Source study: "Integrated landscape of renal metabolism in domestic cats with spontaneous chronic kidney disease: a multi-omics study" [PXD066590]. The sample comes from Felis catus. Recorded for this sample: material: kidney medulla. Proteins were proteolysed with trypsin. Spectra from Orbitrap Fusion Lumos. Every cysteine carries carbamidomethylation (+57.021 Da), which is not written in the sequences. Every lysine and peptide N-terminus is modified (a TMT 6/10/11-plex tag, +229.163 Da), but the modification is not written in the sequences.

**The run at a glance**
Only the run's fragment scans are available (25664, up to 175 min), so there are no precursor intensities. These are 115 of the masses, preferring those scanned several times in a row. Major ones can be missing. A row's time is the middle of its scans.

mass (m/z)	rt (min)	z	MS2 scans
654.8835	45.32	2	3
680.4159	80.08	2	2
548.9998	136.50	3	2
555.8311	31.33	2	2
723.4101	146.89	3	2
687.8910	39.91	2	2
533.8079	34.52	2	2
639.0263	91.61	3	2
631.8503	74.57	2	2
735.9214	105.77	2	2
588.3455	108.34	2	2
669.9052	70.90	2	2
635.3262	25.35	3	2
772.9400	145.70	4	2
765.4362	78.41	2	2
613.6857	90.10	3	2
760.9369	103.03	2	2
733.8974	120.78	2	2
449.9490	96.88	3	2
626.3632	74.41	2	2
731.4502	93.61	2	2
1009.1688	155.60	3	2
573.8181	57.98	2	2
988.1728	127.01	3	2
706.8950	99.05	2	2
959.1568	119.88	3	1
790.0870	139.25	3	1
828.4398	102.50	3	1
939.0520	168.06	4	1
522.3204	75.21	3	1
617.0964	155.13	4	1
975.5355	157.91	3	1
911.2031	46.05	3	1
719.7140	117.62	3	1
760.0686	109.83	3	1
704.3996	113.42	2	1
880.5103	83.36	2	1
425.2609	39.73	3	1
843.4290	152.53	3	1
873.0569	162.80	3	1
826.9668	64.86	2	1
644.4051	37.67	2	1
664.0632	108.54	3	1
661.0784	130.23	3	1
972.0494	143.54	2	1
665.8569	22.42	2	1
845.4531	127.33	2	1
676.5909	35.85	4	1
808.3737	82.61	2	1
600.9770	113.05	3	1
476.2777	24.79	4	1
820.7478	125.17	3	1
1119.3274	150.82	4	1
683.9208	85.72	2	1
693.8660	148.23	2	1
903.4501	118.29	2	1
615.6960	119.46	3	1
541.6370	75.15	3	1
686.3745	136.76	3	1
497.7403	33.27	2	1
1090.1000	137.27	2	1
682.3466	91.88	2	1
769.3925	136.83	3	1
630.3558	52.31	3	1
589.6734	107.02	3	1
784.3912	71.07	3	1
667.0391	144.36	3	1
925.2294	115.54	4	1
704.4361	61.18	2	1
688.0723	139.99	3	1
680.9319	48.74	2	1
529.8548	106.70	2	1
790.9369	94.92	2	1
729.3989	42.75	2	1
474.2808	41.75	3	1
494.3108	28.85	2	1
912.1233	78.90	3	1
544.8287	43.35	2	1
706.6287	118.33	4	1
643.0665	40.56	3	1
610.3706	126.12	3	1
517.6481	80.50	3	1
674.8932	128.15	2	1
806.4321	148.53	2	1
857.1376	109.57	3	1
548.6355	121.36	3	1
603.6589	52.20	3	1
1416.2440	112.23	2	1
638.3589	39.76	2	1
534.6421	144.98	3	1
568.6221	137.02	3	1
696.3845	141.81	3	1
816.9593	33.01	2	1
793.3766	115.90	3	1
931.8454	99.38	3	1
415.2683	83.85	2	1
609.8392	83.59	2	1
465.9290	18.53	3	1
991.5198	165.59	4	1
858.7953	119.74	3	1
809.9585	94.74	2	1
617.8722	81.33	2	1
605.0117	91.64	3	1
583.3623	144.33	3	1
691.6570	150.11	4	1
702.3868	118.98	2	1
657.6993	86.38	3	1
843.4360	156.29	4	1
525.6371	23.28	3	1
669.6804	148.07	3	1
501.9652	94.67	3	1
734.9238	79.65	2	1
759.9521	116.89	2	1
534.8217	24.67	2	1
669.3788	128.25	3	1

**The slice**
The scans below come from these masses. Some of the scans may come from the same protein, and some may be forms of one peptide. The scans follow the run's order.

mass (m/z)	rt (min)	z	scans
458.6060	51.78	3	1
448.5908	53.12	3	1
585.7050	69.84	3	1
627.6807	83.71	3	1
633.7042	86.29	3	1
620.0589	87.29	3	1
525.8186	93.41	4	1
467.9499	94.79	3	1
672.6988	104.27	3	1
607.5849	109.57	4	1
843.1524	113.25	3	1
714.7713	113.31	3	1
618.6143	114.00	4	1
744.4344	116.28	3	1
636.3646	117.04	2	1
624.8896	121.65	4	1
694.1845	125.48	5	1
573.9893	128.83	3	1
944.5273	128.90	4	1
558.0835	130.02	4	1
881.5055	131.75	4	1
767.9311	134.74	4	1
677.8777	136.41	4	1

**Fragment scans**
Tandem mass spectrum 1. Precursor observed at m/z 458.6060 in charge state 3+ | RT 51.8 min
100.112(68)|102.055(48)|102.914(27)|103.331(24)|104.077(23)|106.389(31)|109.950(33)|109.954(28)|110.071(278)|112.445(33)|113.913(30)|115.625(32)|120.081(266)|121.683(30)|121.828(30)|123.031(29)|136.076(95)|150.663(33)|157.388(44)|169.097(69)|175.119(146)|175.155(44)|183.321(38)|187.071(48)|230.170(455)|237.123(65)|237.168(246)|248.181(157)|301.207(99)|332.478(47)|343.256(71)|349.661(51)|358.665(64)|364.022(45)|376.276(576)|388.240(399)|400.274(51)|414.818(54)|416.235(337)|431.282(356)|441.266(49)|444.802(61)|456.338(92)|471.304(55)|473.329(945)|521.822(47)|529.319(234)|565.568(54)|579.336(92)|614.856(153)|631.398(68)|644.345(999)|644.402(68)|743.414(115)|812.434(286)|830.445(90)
Peak assignments:
mz,ion
376.28,y1
473.33,y2
237.17,y2(2+)
631.40,y4
301.21,b1
416.24,b2
529.32,b3
644.35,b4
743.41,b5
830.45,b6
812.43,b6-H2O
388.24,a2
169.10,int(AP)
230.17,tag ion
Peptide: ADIDVSAPK
Probability correct: 0.99

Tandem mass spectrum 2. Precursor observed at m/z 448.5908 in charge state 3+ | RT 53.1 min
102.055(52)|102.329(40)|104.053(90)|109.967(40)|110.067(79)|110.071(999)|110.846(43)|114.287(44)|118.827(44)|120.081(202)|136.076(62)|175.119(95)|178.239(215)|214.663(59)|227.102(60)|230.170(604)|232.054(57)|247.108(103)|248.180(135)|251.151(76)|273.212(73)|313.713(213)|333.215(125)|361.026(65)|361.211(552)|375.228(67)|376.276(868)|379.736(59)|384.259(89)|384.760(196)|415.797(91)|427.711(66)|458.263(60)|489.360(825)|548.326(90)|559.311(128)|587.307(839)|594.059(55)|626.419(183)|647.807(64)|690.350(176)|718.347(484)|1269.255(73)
Peak assignments:
mz,ion
376.28,y1
489.36,y2
626.42,y3
313.71,y3(2+)
361.21,b1
458.26,b2
587.31,b3
718.35,b4
333.22,a1
559.31,a3
690.35,a4
227.10,int(PE)
251.15,int(HL)
102.06,Imm-E
104.05,Imm-M
110.07,Imm-H
230.17,tag ion
Peptide: MPEMHLK
Probability correct: 0.98

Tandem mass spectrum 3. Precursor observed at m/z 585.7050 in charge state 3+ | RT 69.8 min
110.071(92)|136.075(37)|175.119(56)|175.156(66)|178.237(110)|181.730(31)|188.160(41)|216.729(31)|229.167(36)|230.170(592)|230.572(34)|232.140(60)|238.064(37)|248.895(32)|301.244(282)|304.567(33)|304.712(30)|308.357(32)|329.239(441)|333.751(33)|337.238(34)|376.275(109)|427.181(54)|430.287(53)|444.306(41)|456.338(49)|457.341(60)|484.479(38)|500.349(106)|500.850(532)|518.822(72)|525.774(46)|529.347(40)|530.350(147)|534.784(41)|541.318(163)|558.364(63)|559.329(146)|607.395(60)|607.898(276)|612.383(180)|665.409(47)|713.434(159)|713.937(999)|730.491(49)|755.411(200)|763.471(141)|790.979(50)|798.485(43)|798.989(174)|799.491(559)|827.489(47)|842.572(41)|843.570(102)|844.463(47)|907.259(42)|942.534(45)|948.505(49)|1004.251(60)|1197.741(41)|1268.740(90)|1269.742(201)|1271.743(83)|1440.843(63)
Peak assignments:
mz,ion
376.28,y1
530.35,y3
444.31,y4(2+)
500.85,y5(2+)
558.36,y6(2+)
607.90,y7(2+)
665.41,y8(2+)
713.94,y9(2+)
329.24,b1
541.32,b3
755.41,b5
301.24,a1
427.18,int(PDVD)
230.17,tag ion
Peptide: VPDVDIKGPK
Probability correct: 0.99

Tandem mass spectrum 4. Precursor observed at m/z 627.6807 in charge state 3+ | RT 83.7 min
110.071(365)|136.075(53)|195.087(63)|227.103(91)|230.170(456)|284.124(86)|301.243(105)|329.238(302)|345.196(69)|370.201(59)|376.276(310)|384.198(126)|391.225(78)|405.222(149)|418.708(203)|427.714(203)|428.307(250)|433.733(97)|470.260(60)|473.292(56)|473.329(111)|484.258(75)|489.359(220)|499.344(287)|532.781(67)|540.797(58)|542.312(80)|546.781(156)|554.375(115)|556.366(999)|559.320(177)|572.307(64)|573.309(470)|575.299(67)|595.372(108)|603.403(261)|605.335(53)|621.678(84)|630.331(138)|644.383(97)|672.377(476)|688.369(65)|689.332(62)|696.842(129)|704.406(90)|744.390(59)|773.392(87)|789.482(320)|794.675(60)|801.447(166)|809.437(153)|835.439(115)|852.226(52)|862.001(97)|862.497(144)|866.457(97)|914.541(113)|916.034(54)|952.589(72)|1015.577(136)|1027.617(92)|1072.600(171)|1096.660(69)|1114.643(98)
Peak assignments:
mz,ion
376.28,y1
489.36,y2
603.40,y3
789.48,y4
1015.58,y6
1072.60,y7
605.34,y8(2+)
345.20,b1
573.31,b3
672.38,b4
809.44,b5
405.22,b5(2+)
866.46,b6
433.73,b6(2+)
546.78,b8(2+)
696.84,b10(2+)
644.38,a4
621.68,parent-H2O(3+)
284.12,int(GPE)
110.07,Imm-H
230.17,tag ion
Peptide: DVEVHGPEWNLK
Probability correct: 0.99

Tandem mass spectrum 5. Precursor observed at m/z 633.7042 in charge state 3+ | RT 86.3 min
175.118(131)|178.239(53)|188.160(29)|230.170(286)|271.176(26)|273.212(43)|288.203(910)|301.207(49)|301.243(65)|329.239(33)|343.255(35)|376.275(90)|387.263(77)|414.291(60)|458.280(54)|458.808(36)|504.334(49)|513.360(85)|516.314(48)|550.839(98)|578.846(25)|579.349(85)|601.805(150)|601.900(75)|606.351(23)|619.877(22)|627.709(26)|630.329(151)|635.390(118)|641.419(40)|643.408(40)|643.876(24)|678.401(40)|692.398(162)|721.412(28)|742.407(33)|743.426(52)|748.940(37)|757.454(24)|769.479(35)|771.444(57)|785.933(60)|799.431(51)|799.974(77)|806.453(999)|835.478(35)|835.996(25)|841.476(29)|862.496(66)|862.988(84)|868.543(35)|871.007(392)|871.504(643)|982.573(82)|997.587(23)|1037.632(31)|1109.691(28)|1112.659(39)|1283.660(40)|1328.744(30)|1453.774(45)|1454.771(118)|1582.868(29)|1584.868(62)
Peak assignments:
mz,ion
175.12,y1
288.20,y2
516.31,y4
742.41,y6
799.43,y7
578.85,y8(2+)
635.39,y9(2+)
721.41,y11(2+)
785.93,y12(2+)
329.24,b1
458.28,b2
630.33,b4
550.84,b6(2+)
579.35,b7(2+)
692.40,b9(2+)
748.94,b10(2+)
806.45,b11(2+)
862.99,b12(2+)
271.18,y2-NH3
301.24,a1
230.17,tag ion
Peptide: VEGDLKGPEIDLR
Probability correct: 0.99
Probably co-isolated: ALVQQVEELRQK (3+, m/z 633.72): y1 376.28, b2 414.29, y2 504.33, b3 513.36, b4 641.42, b5 769.48, b6 868.54, b7 997.59

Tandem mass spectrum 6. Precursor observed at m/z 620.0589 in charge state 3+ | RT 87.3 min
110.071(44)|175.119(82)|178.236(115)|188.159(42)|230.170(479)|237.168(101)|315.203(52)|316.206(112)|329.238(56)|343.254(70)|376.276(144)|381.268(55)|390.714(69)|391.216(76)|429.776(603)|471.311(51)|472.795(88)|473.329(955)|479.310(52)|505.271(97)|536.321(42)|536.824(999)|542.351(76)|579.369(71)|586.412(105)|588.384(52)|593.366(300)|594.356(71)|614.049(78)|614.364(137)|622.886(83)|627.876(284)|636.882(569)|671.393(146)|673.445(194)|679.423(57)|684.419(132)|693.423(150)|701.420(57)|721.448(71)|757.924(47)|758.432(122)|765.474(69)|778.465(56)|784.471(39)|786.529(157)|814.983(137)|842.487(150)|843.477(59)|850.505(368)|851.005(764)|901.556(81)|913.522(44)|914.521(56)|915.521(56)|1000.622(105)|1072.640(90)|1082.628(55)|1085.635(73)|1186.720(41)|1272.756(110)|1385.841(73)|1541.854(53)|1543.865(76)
Peak assignments:
mz,ion
376.28,y1
473.33,y2
237.17,y2(2+)
586.41,y3
673.45,y4
786.53,y5
901.56,y6
1000.62,y7
765.47,y10(2+)
329.24,b1
429.78,b4(2+)
479.31,b5(2+)
1072.64,b6
536.82,b6(2+)
593.37,b7(2+)
1272.76,b8
636.88,b8(2+)
1385.84,b9
693.42,b9(2+)
627.88,b8-H2O(2+)
684.42,b9-H2O(2+)
614.05,parent-H2O(3+)
230.17,tag ion
Peptide: VKGDVDLSLPK
Probability correct: 0.99

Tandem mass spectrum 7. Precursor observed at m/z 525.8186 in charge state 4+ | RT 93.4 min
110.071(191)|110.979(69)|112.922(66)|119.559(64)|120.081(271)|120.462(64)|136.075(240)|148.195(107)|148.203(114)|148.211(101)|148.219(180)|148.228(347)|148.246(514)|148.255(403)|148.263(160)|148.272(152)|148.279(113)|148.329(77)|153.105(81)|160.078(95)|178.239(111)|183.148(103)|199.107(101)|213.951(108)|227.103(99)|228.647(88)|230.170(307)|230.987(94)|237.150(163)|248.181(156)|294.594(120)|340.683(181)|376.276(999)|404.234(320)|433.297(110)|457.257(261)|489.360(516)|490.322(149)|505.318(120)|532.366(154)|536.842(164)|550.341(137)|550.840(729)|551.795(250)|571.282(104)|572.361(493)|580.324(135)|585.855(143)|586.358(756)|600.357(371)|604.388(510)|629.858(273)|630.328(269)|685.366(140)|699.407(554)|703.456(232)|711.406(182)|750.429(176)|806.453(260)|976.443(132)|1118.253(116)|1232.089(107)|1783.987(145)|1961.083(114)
Peak assignments:
mz,ion
376.28,y1
489.36,y2
604.39,y3
703.46,y4
630.33,b4
550.84,b6(2+)
586.36,b7(2+)
699.41,b9(2+)
806.45,b11(2+)
230.17,tag ion
Peptide: VEGDLKAPEVDIK
Probability correct: 0.99

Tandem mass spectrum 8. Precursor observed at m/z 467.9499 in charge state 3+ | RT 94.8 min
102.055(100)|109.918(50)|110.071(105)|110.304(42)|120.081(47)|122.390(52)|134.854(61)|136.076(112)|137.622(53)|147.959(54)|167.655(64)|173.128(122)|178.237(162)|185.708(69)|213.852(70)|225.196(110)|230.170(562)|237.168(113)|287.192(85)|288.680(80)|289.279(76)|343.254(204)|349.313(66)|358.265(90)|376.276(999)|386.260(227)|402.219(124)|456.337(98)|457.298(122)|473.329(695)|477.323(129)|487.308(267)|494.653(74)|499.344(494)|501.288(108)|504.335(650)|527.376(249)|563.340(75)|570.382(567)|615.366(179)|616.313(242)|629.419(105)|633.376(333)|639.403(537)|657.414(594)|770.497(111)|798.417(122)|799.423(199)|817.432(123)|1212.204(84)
Relative to scan 6, this peptide measures about 456.33 Da lighter. The peaks in common include scan 6's y1, y2 and y2(2+). Moved by the same mass: scan 6's b6 to 616.31 (b4 here).
Peak assignments:
mz,ion
376.28,y1
473.33,y2
237.17,y2(2+)
287.19,b1
402.22,b2
501.29,b3
616.31,b4
358.27,y1-H2O
798.42,b6-H2O
230.17,tag ion
Peptide: GDVDLSLPK
Probability correct: 0.99

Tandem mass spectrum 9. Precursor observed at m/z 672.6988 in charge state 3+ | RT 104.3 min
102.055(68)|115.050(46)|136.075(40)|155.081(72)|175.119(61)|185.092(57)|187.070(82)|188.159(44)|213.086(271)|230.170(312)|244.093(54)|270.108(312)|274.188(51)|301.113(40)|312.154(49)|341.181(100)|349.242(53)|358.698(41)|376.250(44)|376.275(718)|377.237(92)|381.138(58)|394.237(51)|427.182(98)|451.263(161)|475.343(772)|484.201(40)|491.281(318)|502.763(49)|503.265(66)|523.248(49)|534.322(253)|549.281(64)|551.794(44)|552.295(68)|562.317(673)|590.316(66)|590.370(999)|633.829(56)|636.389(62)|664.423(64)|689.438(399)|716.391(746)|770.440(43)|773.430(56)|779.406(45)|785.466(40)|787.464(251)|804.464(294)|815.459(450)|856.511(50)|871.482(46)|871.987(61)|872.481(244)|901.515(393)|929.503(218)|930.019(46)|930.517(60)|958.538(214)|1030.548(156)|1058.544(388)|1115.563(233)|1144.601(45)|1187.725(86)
Peak assignments:
mz,ion
376.28,y1
475.34,y2
590.37,y3
689.44,y4
804.46,y5
901.52,y6
451.26,y6(2+)
958.54,y7
1144.60,y9
377.24,b1
491.28,b2
562.32,b3
716.39,b5
815.46,b6
872.48,b7
929.50,b8
1058.54,b9
1115.56,b10
349.24,a1
534.32,a3
787.46,a6
1030.55,a9
115.05,int(GG)
155.08,int(PG)
185.09,int(PD-CO)
187.07,int(GE)
213.09,int(PD)
244.09,int(GGE)
270.11,int(GPD)
301.11,int(GGEG)
312.15,int(PDV)
427.18,int(PDVD)
102.06,Imm-E
230.17,tag ion
Peptide: FNAPGVGGEGPDVDVK
Probability correct: 0.99

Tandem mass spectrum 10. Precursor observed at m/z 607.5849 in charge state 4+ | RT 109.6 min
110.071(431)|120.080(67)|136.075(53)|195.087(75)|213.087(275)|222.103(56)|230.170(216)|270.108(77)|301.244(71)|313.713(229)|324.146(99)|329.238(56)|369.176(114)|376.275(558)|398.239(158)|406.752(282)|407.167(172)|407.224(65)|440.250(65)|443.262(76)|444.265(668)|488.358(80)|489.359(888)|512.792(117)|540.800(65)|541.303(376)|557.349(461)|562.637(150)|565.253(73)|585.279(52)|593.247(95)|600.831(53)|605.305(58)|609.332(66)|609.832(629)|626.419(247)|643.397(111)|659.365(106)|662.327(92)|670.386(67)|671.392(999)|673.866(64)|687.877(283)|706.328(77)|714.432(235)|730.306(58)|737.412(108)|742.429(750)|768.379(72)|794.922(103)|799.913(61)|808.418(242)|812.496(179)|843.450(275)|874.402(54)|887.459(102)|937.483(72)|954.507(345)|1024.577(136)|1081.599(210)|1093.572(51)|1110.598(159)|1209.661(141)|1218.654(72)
Peak assignments:
mz,ion
376.28,y1
489.36,y2
626.42,y3
313.71,y3(2+)
812.50,y4
406.75,y4(2+)
1024.58,y6
512.79,y6(2+)
1081.60,y7
541.30,y7(2+)
1218.65,y8
609.83,y8(2+)
659.37,y9(2+)
687.88,y10(2+)
737.41,y11(2+)
794.92,y12(2+)
843.45,y13(2+)
562.64,y13(3+)
329.24,b1
444.27,b2
557.35,b3
671.39,b4
742.43,b5
954.51,b7
1110.60,b9
1209.66,b10
673.87,b11(2+)
808.42,b14(2+)
398.24,y4-NH3(2+)
600.83,y8-H2O(2+)
937.48,b7-NH3
1093.57,b9-NH3
301.24,a1
643.40,a4
714.43,a5
195.09,int(HG)
213.09,int(PD)
270.11,int(GPD)
324.15,int(WH)
369.18,int(PDVG)
407.17,int(HGPD)
605.31,int(PDVGVH)
110.07,Imm-H
230.17,tag ion
Peptide: VDINAPDVGVHGPDWHLK
Probability correct: 0.99

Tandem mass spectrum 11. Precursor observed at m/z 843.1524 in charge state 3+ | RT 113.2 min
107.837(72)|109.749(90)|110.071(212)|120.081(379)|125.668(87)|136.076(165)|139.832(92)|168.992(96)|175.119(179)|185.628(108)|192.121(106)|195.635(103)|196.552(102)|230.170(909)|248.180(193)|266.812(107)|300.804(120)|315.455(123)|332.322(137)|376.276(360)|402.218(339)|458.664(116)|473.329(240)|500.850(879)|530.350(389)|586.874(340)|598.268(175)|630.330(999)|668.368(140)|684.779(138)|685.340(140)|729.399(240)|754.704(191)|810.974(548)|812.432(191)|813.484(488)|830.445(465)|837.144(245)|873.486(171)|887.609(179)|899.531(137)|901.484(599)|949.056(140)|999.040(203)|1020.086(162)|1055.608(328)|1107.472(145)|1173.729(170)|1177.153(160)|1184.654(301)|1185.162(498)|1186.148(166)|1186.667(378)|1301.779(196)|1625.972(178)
Peak assignments:
mz,ion
376.28,y1
473.33,y2
530.35,y3
887.61,y4
500.85,y5(2+)
586.87,y7(2+)
1301.78,y8
1625.97,y11
813.48,y11(2+)
899.53,y13(2+)
949.06,y14(2+)
402.22,b2
630.33,b4
729.40,b5
830.45,b6
901.48,b7
812.43,b6-H2O
873.49,a7
837.14,parent-NH3(3+)
230.17,tag ion
Peptide: GDLDVTAPNLEGDLKGPK picked at isotope +1
Probability correct: 0.99

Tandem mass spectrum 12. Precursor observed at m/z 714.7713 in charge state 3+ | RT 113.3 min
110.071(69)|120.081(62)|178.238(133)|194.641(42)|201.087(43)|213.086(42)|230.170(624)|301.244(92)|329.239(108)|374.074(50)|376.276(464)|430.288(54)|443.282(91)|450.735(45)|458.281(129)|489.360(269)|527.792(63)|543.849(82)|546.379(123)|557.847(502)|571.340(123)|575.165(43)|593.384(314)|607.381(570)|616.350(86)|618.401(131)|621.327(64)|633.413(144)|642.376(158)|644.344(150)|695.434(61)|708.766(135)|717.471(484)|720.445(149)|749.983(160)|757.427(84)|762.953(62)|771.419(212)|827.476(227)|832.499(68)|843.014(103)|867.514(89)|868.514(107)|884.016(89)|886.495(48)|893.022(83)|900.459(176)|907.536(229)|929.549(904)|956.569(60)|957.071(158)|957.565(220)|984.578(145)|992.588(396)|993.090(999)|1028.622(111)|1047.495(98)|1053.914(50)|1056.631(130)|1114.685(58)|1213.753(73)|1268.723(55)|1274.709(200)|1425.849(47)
Peak assignments:
mz,ion
376.28,y1
489.36,y2
618.40,y3
717.47,y4
832.50,y5
929.55,y6
1028.62,y7
749.98,y9(2+)
843.01,y11(2+)
907.54,y12(2+)
329.24,b1
458.28,b2
644.34,b4
757.43,b5
1114.69,b6
557.85,b6(2+)
1213.75,b7
607.38,b7(2+)
762.95,b10(2+)
827.48,b11(2+)
884.02,b12(2+)
301.24,a1
430.29,a2
616.35,a4
708.77,parent-H2O(3+)
213.09,int(PD)
230.17,tag ion
Peptide: VEGEIKVPDVELK
Probability correct: 0.99
Probably co-isolated: NVQAEEM(+15.99)VEFSSGLK (3+, m/z 714.71): b2 443.28, y3 546.38, b3 571.34, y4 633.41, b4 642.38, y5 720.45, b5 771.42, y6 867.51, b6 900.46, b7 1047.50

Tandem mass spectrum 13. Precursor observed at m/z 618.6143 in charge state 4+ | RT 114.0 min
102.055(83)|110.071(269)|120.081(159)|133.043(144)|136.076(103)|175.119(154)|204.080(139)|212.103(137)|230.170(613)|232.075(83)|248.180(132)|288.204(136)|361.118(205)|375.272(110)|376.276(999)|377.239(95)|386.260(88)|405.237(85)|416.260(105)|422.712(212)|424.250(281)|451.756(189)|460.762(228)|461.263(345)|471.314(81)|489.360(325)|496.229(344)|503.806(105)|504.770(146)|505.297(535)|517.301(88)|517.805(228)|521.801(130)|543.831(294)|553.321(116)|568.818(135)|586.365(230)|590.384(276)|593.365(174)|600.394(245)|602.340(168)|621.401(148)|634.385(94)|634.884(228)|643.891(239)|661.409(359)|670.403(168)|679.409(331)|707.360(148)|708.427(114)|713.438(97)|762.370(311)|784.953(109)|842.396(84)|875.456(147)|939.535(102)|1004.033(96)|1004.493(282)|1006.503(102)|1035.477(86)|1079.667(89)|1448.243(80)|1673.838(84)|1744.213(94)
Peak assignments:
mz,ion
376.28,y1
489.36,y2
661.41,y4
543.83,b6(2+)
593.37,b7(2+)
643.89,b8(2+)
679.41,b9(2+)
784.95,b11(2+)
634.88,b8-H2O(2+)
670.40,b9-H2O(2+)
102.06,Imm-E
230.17,tag ion
Peptide: VKGDLDVTAPNLEGDLK
Probability correct: 0.99

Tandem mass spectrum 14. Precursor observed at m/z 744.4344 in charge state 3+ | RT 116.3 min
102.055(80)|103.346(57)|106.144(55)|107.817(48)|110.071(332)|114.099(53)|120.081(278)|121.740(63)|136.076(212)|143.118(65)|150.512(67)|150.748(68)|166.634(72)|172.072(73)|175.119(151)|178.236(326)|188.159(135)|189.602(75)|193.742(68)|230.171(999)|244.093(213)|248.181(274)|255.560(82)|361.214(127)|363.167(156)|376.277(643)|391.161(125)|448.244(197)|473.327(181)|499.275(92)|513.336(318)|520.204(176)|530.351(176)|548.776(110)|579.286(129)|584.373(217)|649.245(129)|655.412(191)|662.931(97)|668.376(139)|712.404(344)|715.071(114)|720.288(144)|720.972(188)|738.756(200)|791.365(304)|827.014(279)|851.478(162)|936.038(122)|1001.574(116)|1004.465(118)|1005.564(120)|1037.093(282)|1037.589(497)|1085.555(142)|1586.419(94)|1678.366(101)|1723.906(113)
Peak assignments:
mz,ion
376.28,y1
473.33,y2
530.35,y3
720.97,y9(2+)
827.01,y11(2+)
936.04,y13(2+)
361.21,b1
448.24,b2
579.29,b3
791.37,b5
1004.47,b7
851.48,b11(2+)
662.93,y8-NH3(2+)
738.76,parent-NH3(3+)
230.17,tag ion
Peptide: MSMPDVNLNLKGPK
Probability correct: 0.99

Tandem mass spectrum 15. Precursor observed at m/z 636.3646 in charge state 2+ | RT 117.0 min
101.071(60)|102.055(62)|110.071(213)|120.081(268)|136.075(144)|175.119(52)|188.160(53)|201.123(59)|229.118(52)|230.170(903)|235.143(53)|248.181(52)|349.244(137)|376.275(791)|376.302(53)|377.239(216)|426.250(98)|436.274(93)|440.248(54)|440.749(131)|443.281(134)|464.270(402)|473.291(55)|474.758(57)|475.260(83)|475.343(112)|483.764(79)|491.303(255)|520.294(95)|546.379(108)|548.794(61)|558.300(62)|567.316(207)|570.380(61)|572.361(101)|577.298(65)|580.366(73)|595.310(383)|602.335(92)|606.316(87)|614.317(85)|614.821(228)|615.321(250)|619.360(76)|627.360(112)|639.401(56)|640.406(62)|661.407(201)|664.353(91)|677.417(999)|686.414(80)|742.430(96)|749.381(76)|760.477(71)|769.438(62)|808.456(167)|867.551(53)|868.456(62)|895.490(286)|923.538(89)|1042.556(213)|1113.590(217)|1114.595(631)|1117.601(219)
Peak assignments:
mz,ion
376.28,y1
580.37,y3
677.42,y4
808.46,y5
895.49,y6
377.24,b1
464.27,b2
595.31,b3
749.38,b5
577.30,b3-H2O
349.24,a1
436.27,a2
567.32,a3
627.36,parent-H2O(2+)
120.08,Imm-F
230.17,tag ion
Peptide: FSMPGFK
Probability correct: 0.99

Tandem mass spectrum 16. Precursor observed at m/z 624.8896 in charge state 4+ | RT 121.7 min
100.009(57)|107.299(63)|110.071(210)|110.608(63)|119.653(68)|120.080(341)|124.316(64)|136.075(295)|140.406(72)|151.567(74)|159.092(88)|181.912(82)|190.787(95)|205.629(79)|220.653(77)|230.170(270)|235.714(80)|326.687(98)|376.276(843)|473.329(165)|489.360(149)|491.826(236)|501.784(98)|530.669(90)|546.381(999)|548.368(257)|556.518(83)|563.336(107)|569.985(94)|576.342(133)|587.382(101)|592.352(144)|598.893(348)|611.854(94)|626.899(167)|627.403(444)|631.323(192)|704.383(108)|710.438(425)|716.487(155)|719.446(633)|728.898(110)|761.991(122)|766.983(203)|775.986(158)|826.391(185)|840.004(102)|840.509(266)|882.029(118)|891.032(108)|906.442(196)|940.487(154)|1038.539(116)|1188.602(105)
Peak assignments:
mz,ion
376.28,y1
489.36,y2
546.38,y3
716.49,y5
491.83,b5(2+)
548.37,b6(2+)
598.89,b7(2+)
627.40,b8(2+)
719.45,b10(2+)
775.99,b11(2+)
840.51,b12(2+)
891.03,b13(2+)
710.44,b10-H2O(2+)
766.98,b11-H2O(2+)
882.03,b13-H2O(2+)
230.17,tag ion
Peptide: LKGPQITGPSLETGLGLK
Probability correct: 0.99

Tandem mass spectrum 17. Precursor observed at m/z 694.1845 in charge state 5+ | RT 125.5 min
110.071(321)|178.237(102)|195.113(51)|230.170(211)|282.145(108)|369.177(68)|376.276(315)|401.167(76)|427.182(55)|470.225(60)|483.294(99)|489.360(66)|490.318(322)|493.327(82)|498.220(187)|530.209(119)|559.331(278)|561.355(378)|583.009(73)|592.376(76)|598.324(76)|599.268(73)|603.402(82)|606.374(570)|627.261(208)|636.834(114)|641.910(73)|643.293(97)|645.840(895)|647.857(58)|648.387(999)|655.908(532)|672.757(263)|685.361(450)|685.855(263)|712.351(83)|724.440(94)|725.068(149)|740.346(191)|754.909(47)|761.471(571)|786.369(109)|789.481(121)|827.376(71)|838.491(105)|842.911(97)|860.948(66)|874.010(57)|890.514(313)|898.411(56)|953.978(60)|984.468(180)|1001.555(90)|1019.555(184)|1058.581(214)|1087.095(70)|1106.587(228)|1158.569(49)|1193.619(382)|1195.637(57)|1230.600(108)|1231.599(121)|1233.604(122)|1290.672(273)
Peak assignments:
mz,ion
376.28,y1
489.36,y2
603.40,y3
789.48,y4
1001.56,y6
1058.58,y7
1195.64,y8
598.32,y8(2+)
647.86,y9(2+)
754.91,y11(2+)
860.95,y13(2+)
953.98,y15(2+)
493.33,b5(2+)
606.37,b7(2+)
655.91,b8(2+)
724.44,b9(2+)
483.29,b9(3+)
838.49,b11(2+)
559.33,b11(3+)
874.01,b12(2+)
583.01,b12(3+)
1087.10,b16(2+)
725.07,b16(3+)
427.18,int(PDVD)
110.07,Imm-H
230.17,tag ion
Peptide: VDIKAPEVHLDAPDVDVHGPDWNLK
Probability correct: 0.99

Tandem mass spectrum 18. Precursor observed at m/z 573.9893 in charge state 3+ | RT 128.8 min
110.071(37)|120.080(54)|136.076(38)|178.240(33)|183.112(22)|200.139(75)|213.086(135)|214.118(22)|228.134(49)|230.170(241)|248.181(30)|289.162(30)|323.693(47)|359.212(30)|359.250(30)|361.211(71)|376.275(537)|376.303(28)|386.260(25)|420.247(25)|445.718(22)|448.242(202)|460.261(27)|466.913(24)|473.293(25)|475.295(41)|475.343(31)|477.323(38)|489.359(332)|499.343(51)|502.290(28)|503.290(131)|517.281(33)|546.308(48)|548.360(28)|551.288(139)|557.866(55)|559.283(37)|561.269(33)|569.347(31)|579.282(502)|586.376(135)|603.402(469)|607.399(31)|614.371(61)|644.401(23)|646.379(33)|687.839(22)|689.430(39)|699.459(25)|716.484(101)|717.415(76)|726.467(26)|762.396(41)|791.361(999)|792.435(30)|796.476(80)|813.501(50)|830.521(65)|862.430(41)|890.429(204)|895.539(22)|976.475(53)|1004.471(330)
Compared with scan 14, the neutral mass is about 511.34 Da lighter. Shared peaks include that scan's b1, b2, b3, b5, b7 and y1.
Peak assignments:
mz,ion
376.28,y1
489.36,y2
603.40,y3
716.48,y4
830.52,y5
361.21,b1
448.24,b2
579.28,b3
791.36,b5
890.43,b6
1004.47,b7
359.25,y1-NH3
586.38,y3-NH3
699.46,y4-NH3
813.50,y5-NH3
561.27,b3-H2O
420.25,a2
551.29,a3
862.43,a6
976.48,a7
200.14,int(NL-CO)
213.09,int(PD)
214.12,int(VN)
228.13,int(NL)
230.17,tag ion
Peptide: MSMPDVNLNLK
Probability correct: 0.99

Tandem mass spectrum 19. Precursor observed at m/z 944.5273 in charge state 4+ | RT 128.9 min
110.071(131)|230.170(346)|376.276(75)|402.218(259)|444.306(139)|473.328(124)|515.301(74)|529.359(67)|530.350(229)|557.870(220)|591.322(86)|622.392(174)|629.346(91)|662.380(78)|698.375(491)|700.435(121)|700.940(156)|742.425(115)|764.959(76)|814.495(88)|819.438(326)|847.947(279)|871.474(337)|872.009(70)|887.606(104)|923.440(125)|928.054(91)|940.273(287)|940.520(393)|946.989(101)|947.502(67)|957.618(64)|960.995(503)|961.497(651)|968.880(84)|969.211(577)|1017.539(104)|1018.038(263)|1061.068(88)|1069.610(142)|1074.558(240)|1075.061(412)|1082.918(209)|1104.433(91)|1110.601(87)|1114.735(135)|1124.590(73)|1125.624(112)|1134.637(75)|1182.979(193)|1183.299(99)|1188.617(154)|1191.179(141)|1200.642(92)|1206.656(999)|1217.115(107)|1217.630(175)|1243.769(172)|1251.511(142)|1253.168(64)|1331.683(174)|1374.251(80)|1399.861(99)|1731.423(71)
Peak assignments:
mz,ion
376.28,y1
473.33,y2
530.35,y3
887.61,y4
444.31,y4(2+)
529.36,y6(2+)
1114.74,y7
557.87,y7(2+)
1243.77,y8
622.39,y8(2+)
1399.86,y10
700.44,y10(2+)
764.96,y11(2+)
814.50,y12(2+)
928.05,y14(2+)
1069.61,y17(2+)
968.88,y24(3+)
402.22,b2
515.30,b3
629.35,b4
742.43,b5
871.47,b6
591.32,b9(2+)
698.38,b11(2+)
819.44,b13(2+)
847.95,b14(2+)
961.00,b16(2+)
1017.54,b17(2+)
1074.56,b18(2+)
1188.62,b20(2+)
1217.12,b21(2+)
1125.62,y18-NH3(2+)
940.27,parent-NH3(4+)
230.17,tag ion
700.94,y10(2+)+i
940.52,parent-NH3(4+)+i
961.50,b16(2+)+i
1075.06,b18(2+)+i
Peptide: GDINIEGPRVDIEGPEINVEGVEGGLKGPK
Probability correct: 0.99

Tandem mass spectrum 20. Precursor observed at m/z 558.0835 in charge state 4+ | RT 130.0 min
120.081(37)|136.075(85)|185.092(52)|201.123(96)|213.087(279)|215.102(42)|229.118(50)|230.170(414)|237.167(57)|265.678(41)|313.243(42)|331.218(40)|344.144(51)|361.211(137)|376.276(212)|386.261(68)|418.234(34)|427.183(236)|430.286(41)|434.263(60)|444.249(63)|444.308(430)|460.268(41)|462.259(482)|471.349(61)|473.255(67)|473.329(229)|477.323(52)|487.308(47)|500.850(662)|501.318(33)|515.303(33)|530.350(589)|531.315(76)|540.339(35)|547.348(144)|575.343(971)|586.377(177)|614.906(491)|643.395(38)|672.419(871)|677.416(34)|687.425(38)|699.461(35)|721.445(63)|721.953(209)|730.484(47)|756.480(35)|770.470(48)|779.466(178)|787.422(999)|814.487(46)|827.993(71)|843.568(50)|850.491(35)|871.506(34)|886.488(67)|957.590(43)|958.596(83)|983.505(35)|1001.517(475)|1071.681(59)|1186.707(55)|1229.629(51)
Peak assignments:
mz,ion
376.28,y1
473.33,y2
237.17,y2(2+)
530.35,y3
265.68,y3(2+)
444.31,y4(2+)
500.85,y5(2+)
614.91,y7(2+)
672.42,y8(2+)
721.95,y9(2+)
779.47,y10(2+)
827.99,y11(2+)
361.21,b1
462.26,b2
575.34,b3
787.42,b5
886.49,b6
1001.52,b7
1229.63,b9
850.49,b11(2+)
444.25,b2-H2O
983.51,b7-H2O
434.26,a2
547.35,a3
185.09,int(PD-CO)
201.12,int(DL-CO)
213.09,int(PD)
215.10,int(DV)
229.12,int(DL)
344.14,int(DLD)
427.18,int(PDVD)
471.35,int(LK)
586.38,int(DLK)
643.40,int(DLKG)
699.46,int(LDLK)
230.17,tag ion
Peptide: MTLPDVDLDLKGPK
Probability correct: 0.99

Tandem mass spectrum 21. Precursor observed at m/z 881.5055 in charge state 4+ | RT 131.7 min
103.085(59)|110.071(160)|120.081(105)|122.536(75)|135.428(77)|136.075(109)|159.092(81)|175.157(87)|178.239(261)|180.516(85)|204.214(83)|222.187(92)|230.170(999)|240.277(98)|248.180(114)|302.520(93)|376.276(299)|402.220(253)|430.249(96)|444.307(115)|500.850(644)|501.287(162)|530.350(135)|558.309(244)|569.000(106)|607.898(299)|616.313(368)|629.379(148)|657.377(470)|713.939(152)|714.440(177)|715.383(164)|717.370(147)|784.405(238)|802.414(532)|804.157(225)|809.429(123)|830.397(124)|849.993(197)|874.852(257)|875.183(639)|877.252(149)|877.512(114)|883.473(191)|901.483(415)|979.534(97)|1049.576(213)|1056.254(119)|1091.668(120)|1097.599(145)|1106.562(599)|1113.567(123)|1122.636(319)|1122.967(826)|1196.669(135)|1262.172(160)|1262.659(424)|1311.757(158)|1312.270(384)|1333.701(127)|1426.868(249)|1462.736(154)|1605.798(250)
Against scan 3, the neutral mass is about 1767.90 Da heavier. Shared peaks include scan 3's y1, y3, y4(2+), y5(2+), y7(2+) and y9(2+).
Peak assignments:
mz,ion
376.28,y1
530.35,y3
444.31,y4(2+)
500.85,y5(2+)
607.90,y7(2+)
1426.87,y9
713.94,y9(2+)
1091.67,y14(2+)
804.16,y16(3+)
874.85,y18(3+)
402.22,b2
501.29,b3
616.31,b4
715.38,b5
802.41,b6
901.48,b7
1113.57,b9
1097.60,b17(2+)
1262.17,b20(2+)
784.41,b6-H2O
883.47,b7-H2O
877.25,parent-NH3(4+)
230.17,tag ion
714.44,y9(2+)+i
875.18,y18(3+)+i
Peptide: GDVDVSVPDVEGEIKVPDVDIKGPK
Probability correct: 0.99

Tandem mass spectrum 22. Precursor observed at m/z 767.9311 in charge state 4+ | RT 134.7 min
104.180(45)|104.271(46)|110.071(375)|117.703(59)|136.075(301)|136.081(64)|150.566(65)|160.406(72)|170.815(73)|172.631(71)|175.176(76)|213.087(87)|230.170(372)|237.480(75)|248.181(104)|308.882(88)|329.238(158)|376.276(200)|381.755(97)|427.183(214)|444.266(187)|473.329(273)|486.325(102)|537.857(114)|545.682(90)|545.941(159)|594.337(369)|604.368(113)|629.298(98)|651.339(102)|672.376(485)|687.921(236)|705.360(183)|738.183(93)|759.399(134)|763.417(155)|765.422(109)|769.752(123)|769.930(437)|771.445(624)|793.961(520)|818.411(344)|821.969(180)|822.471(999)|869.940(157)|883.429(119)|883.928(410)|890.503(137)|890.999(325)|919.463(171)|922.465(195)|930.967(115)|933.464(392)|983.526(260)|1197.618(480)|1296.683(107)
Peak assignments:
mz,ion
376.28,y1
473.33,y2
604.37,y3
537.86,y5(2+)
687.92,y7(2+)
793.96,y9(2+)
822.47,y10(2+)
329.24,b1
444.27,b2
672.38,b4
771.45,b5
983.53,b7
1197.62,b9
1296.68,b10
763.42,parent-NH3(4+)
213.09,int(PD)
427.18,int(DVPD)
230.17,tag ion
Peptide: VDIDVPDVDVQGPDWNLKMPK picked at isotope +1
Probability correct: 0.90

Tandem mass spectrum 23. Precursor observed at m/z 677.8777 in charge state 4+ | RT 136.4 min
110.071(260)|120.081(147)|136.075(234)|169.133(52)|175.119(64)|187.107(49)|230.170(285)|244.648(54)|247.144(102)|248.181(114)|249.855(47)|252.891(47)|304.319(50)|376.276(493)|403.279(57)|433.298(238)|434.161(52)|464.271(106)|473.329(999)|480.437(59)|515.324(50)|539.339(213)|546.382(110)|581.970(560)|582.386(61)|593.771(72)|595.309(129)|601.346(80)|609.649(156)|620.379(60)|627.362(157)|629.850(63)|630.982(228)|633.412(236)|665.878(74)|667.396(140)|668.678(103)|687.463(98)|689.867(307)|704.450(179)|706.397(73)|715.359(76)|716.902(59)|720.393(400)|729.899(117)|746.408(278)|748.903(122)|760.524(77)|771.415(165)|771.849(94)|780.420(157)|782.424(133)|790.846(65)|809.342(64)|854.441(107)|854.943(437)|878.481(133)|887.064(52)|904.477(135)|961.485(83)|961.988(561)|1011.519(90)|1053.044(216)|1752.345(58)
Relative to scan 15, the neutral mass is about 1436.77 Da heavier. Shared peaks include scan 15's b2, b3 and y1.
Peak assignments:
mz,ion
376.28,y1
473.33,y2
687.46,y4
464.27,b2
595.31,b3
627.36,b7(2+)
720.39,b9(2+)
748.90,b10(2+)
854.94,b12(2+)
904.48,b13(2+)
961.99,b14(2+)
1011.52,b15(2+)
1053.04,b16-H2O(2+)
120.08,Imm-F
230.17,tag ion
Peptide: FSMPGFKGEGPDVDVTLPK
Probability correct: 0.99

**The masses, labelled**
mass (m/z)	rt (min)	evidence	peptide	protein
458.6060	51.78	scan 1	ADIDVSAPK	AHNAK
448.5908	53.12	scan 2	MPEMHLK	AHNAK
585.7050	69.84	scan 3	VPDVDIKGPK	AHNAK
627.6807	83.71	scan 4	DVEVHGPEWNLK	AHNAK
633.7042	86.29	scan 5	VEGDLKGPEIDLR	AHNAK
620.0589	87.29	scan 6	VKGDVDLSLPK	AHNAK
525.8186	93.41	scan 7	VEGDLKAPEVDIK	AHNAK
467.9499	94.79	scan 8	GDVDLSLPK	AHNAK
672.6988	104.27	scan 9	FNAPGVGGEGPDVDVK	AHNAK
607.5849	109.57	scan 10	VDINAPDVGVHGPDWHLK	AHNAK
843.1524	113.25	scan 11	GDLDVTAPNLEGDLKGPK picked at isotope +1	AHNAK
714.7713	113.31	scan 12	VEGEIKVPDVELK	AHNAK
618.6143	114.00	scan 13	VKGDLDVTAPNLEGDLK	AHNAK
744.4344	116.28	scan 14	MSMPDVNLNLKGPK	AHNAK
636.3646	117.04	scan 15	FSMPGFK	AHNAK
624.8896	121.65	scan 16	LKGPQITGPSLETGLGLK	AHNAK
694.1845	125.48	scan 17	VDIKAPEVHLDAPDVDVHGPDWNLK	AHNAK
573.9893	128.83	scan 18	MSMPDVNLNLK	AHNAK
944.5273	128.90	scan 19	GDINIEGPRVDIEGPEINVEGVEGGLKGPK	AHNAK
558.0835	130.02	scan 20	MTLPDVDLDLKGPK	AHNAK
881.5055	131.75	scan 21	GDVDVSVPDVEGEIKVPDVDIKGPK	AHNAK
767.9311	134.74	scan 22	VDIDVPDVDVQGPDWNLKMPK picked at isotope +1	AHNAK
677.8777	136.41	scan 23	FSMPGFKGEGPDVDVTLPK	AHNAK

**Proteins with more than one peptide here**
- Scans 1, 2, 3, 4, 5, 6, 7, 8, 9, 10, 11, 12, 13, 14, 15, 16, 17, 18, 19, 20, 21, 22 and 23: 23 peptides of PDZ domain-containing protein (AHNAK, A0ABI8ARC1). These scans cover residues 376-393, 619-630, 634-649, 841-853, 883-889, 1065-1078, 1096-1105, 1234-1254, 1321-1334, 1337-1361, 1490-1507, 2524-2532, 2847-2859, 3416-3460, 3488-3517, 3555-3567, 3597-3615, 3722-3728 and 4460-4470 of its 5751 residues.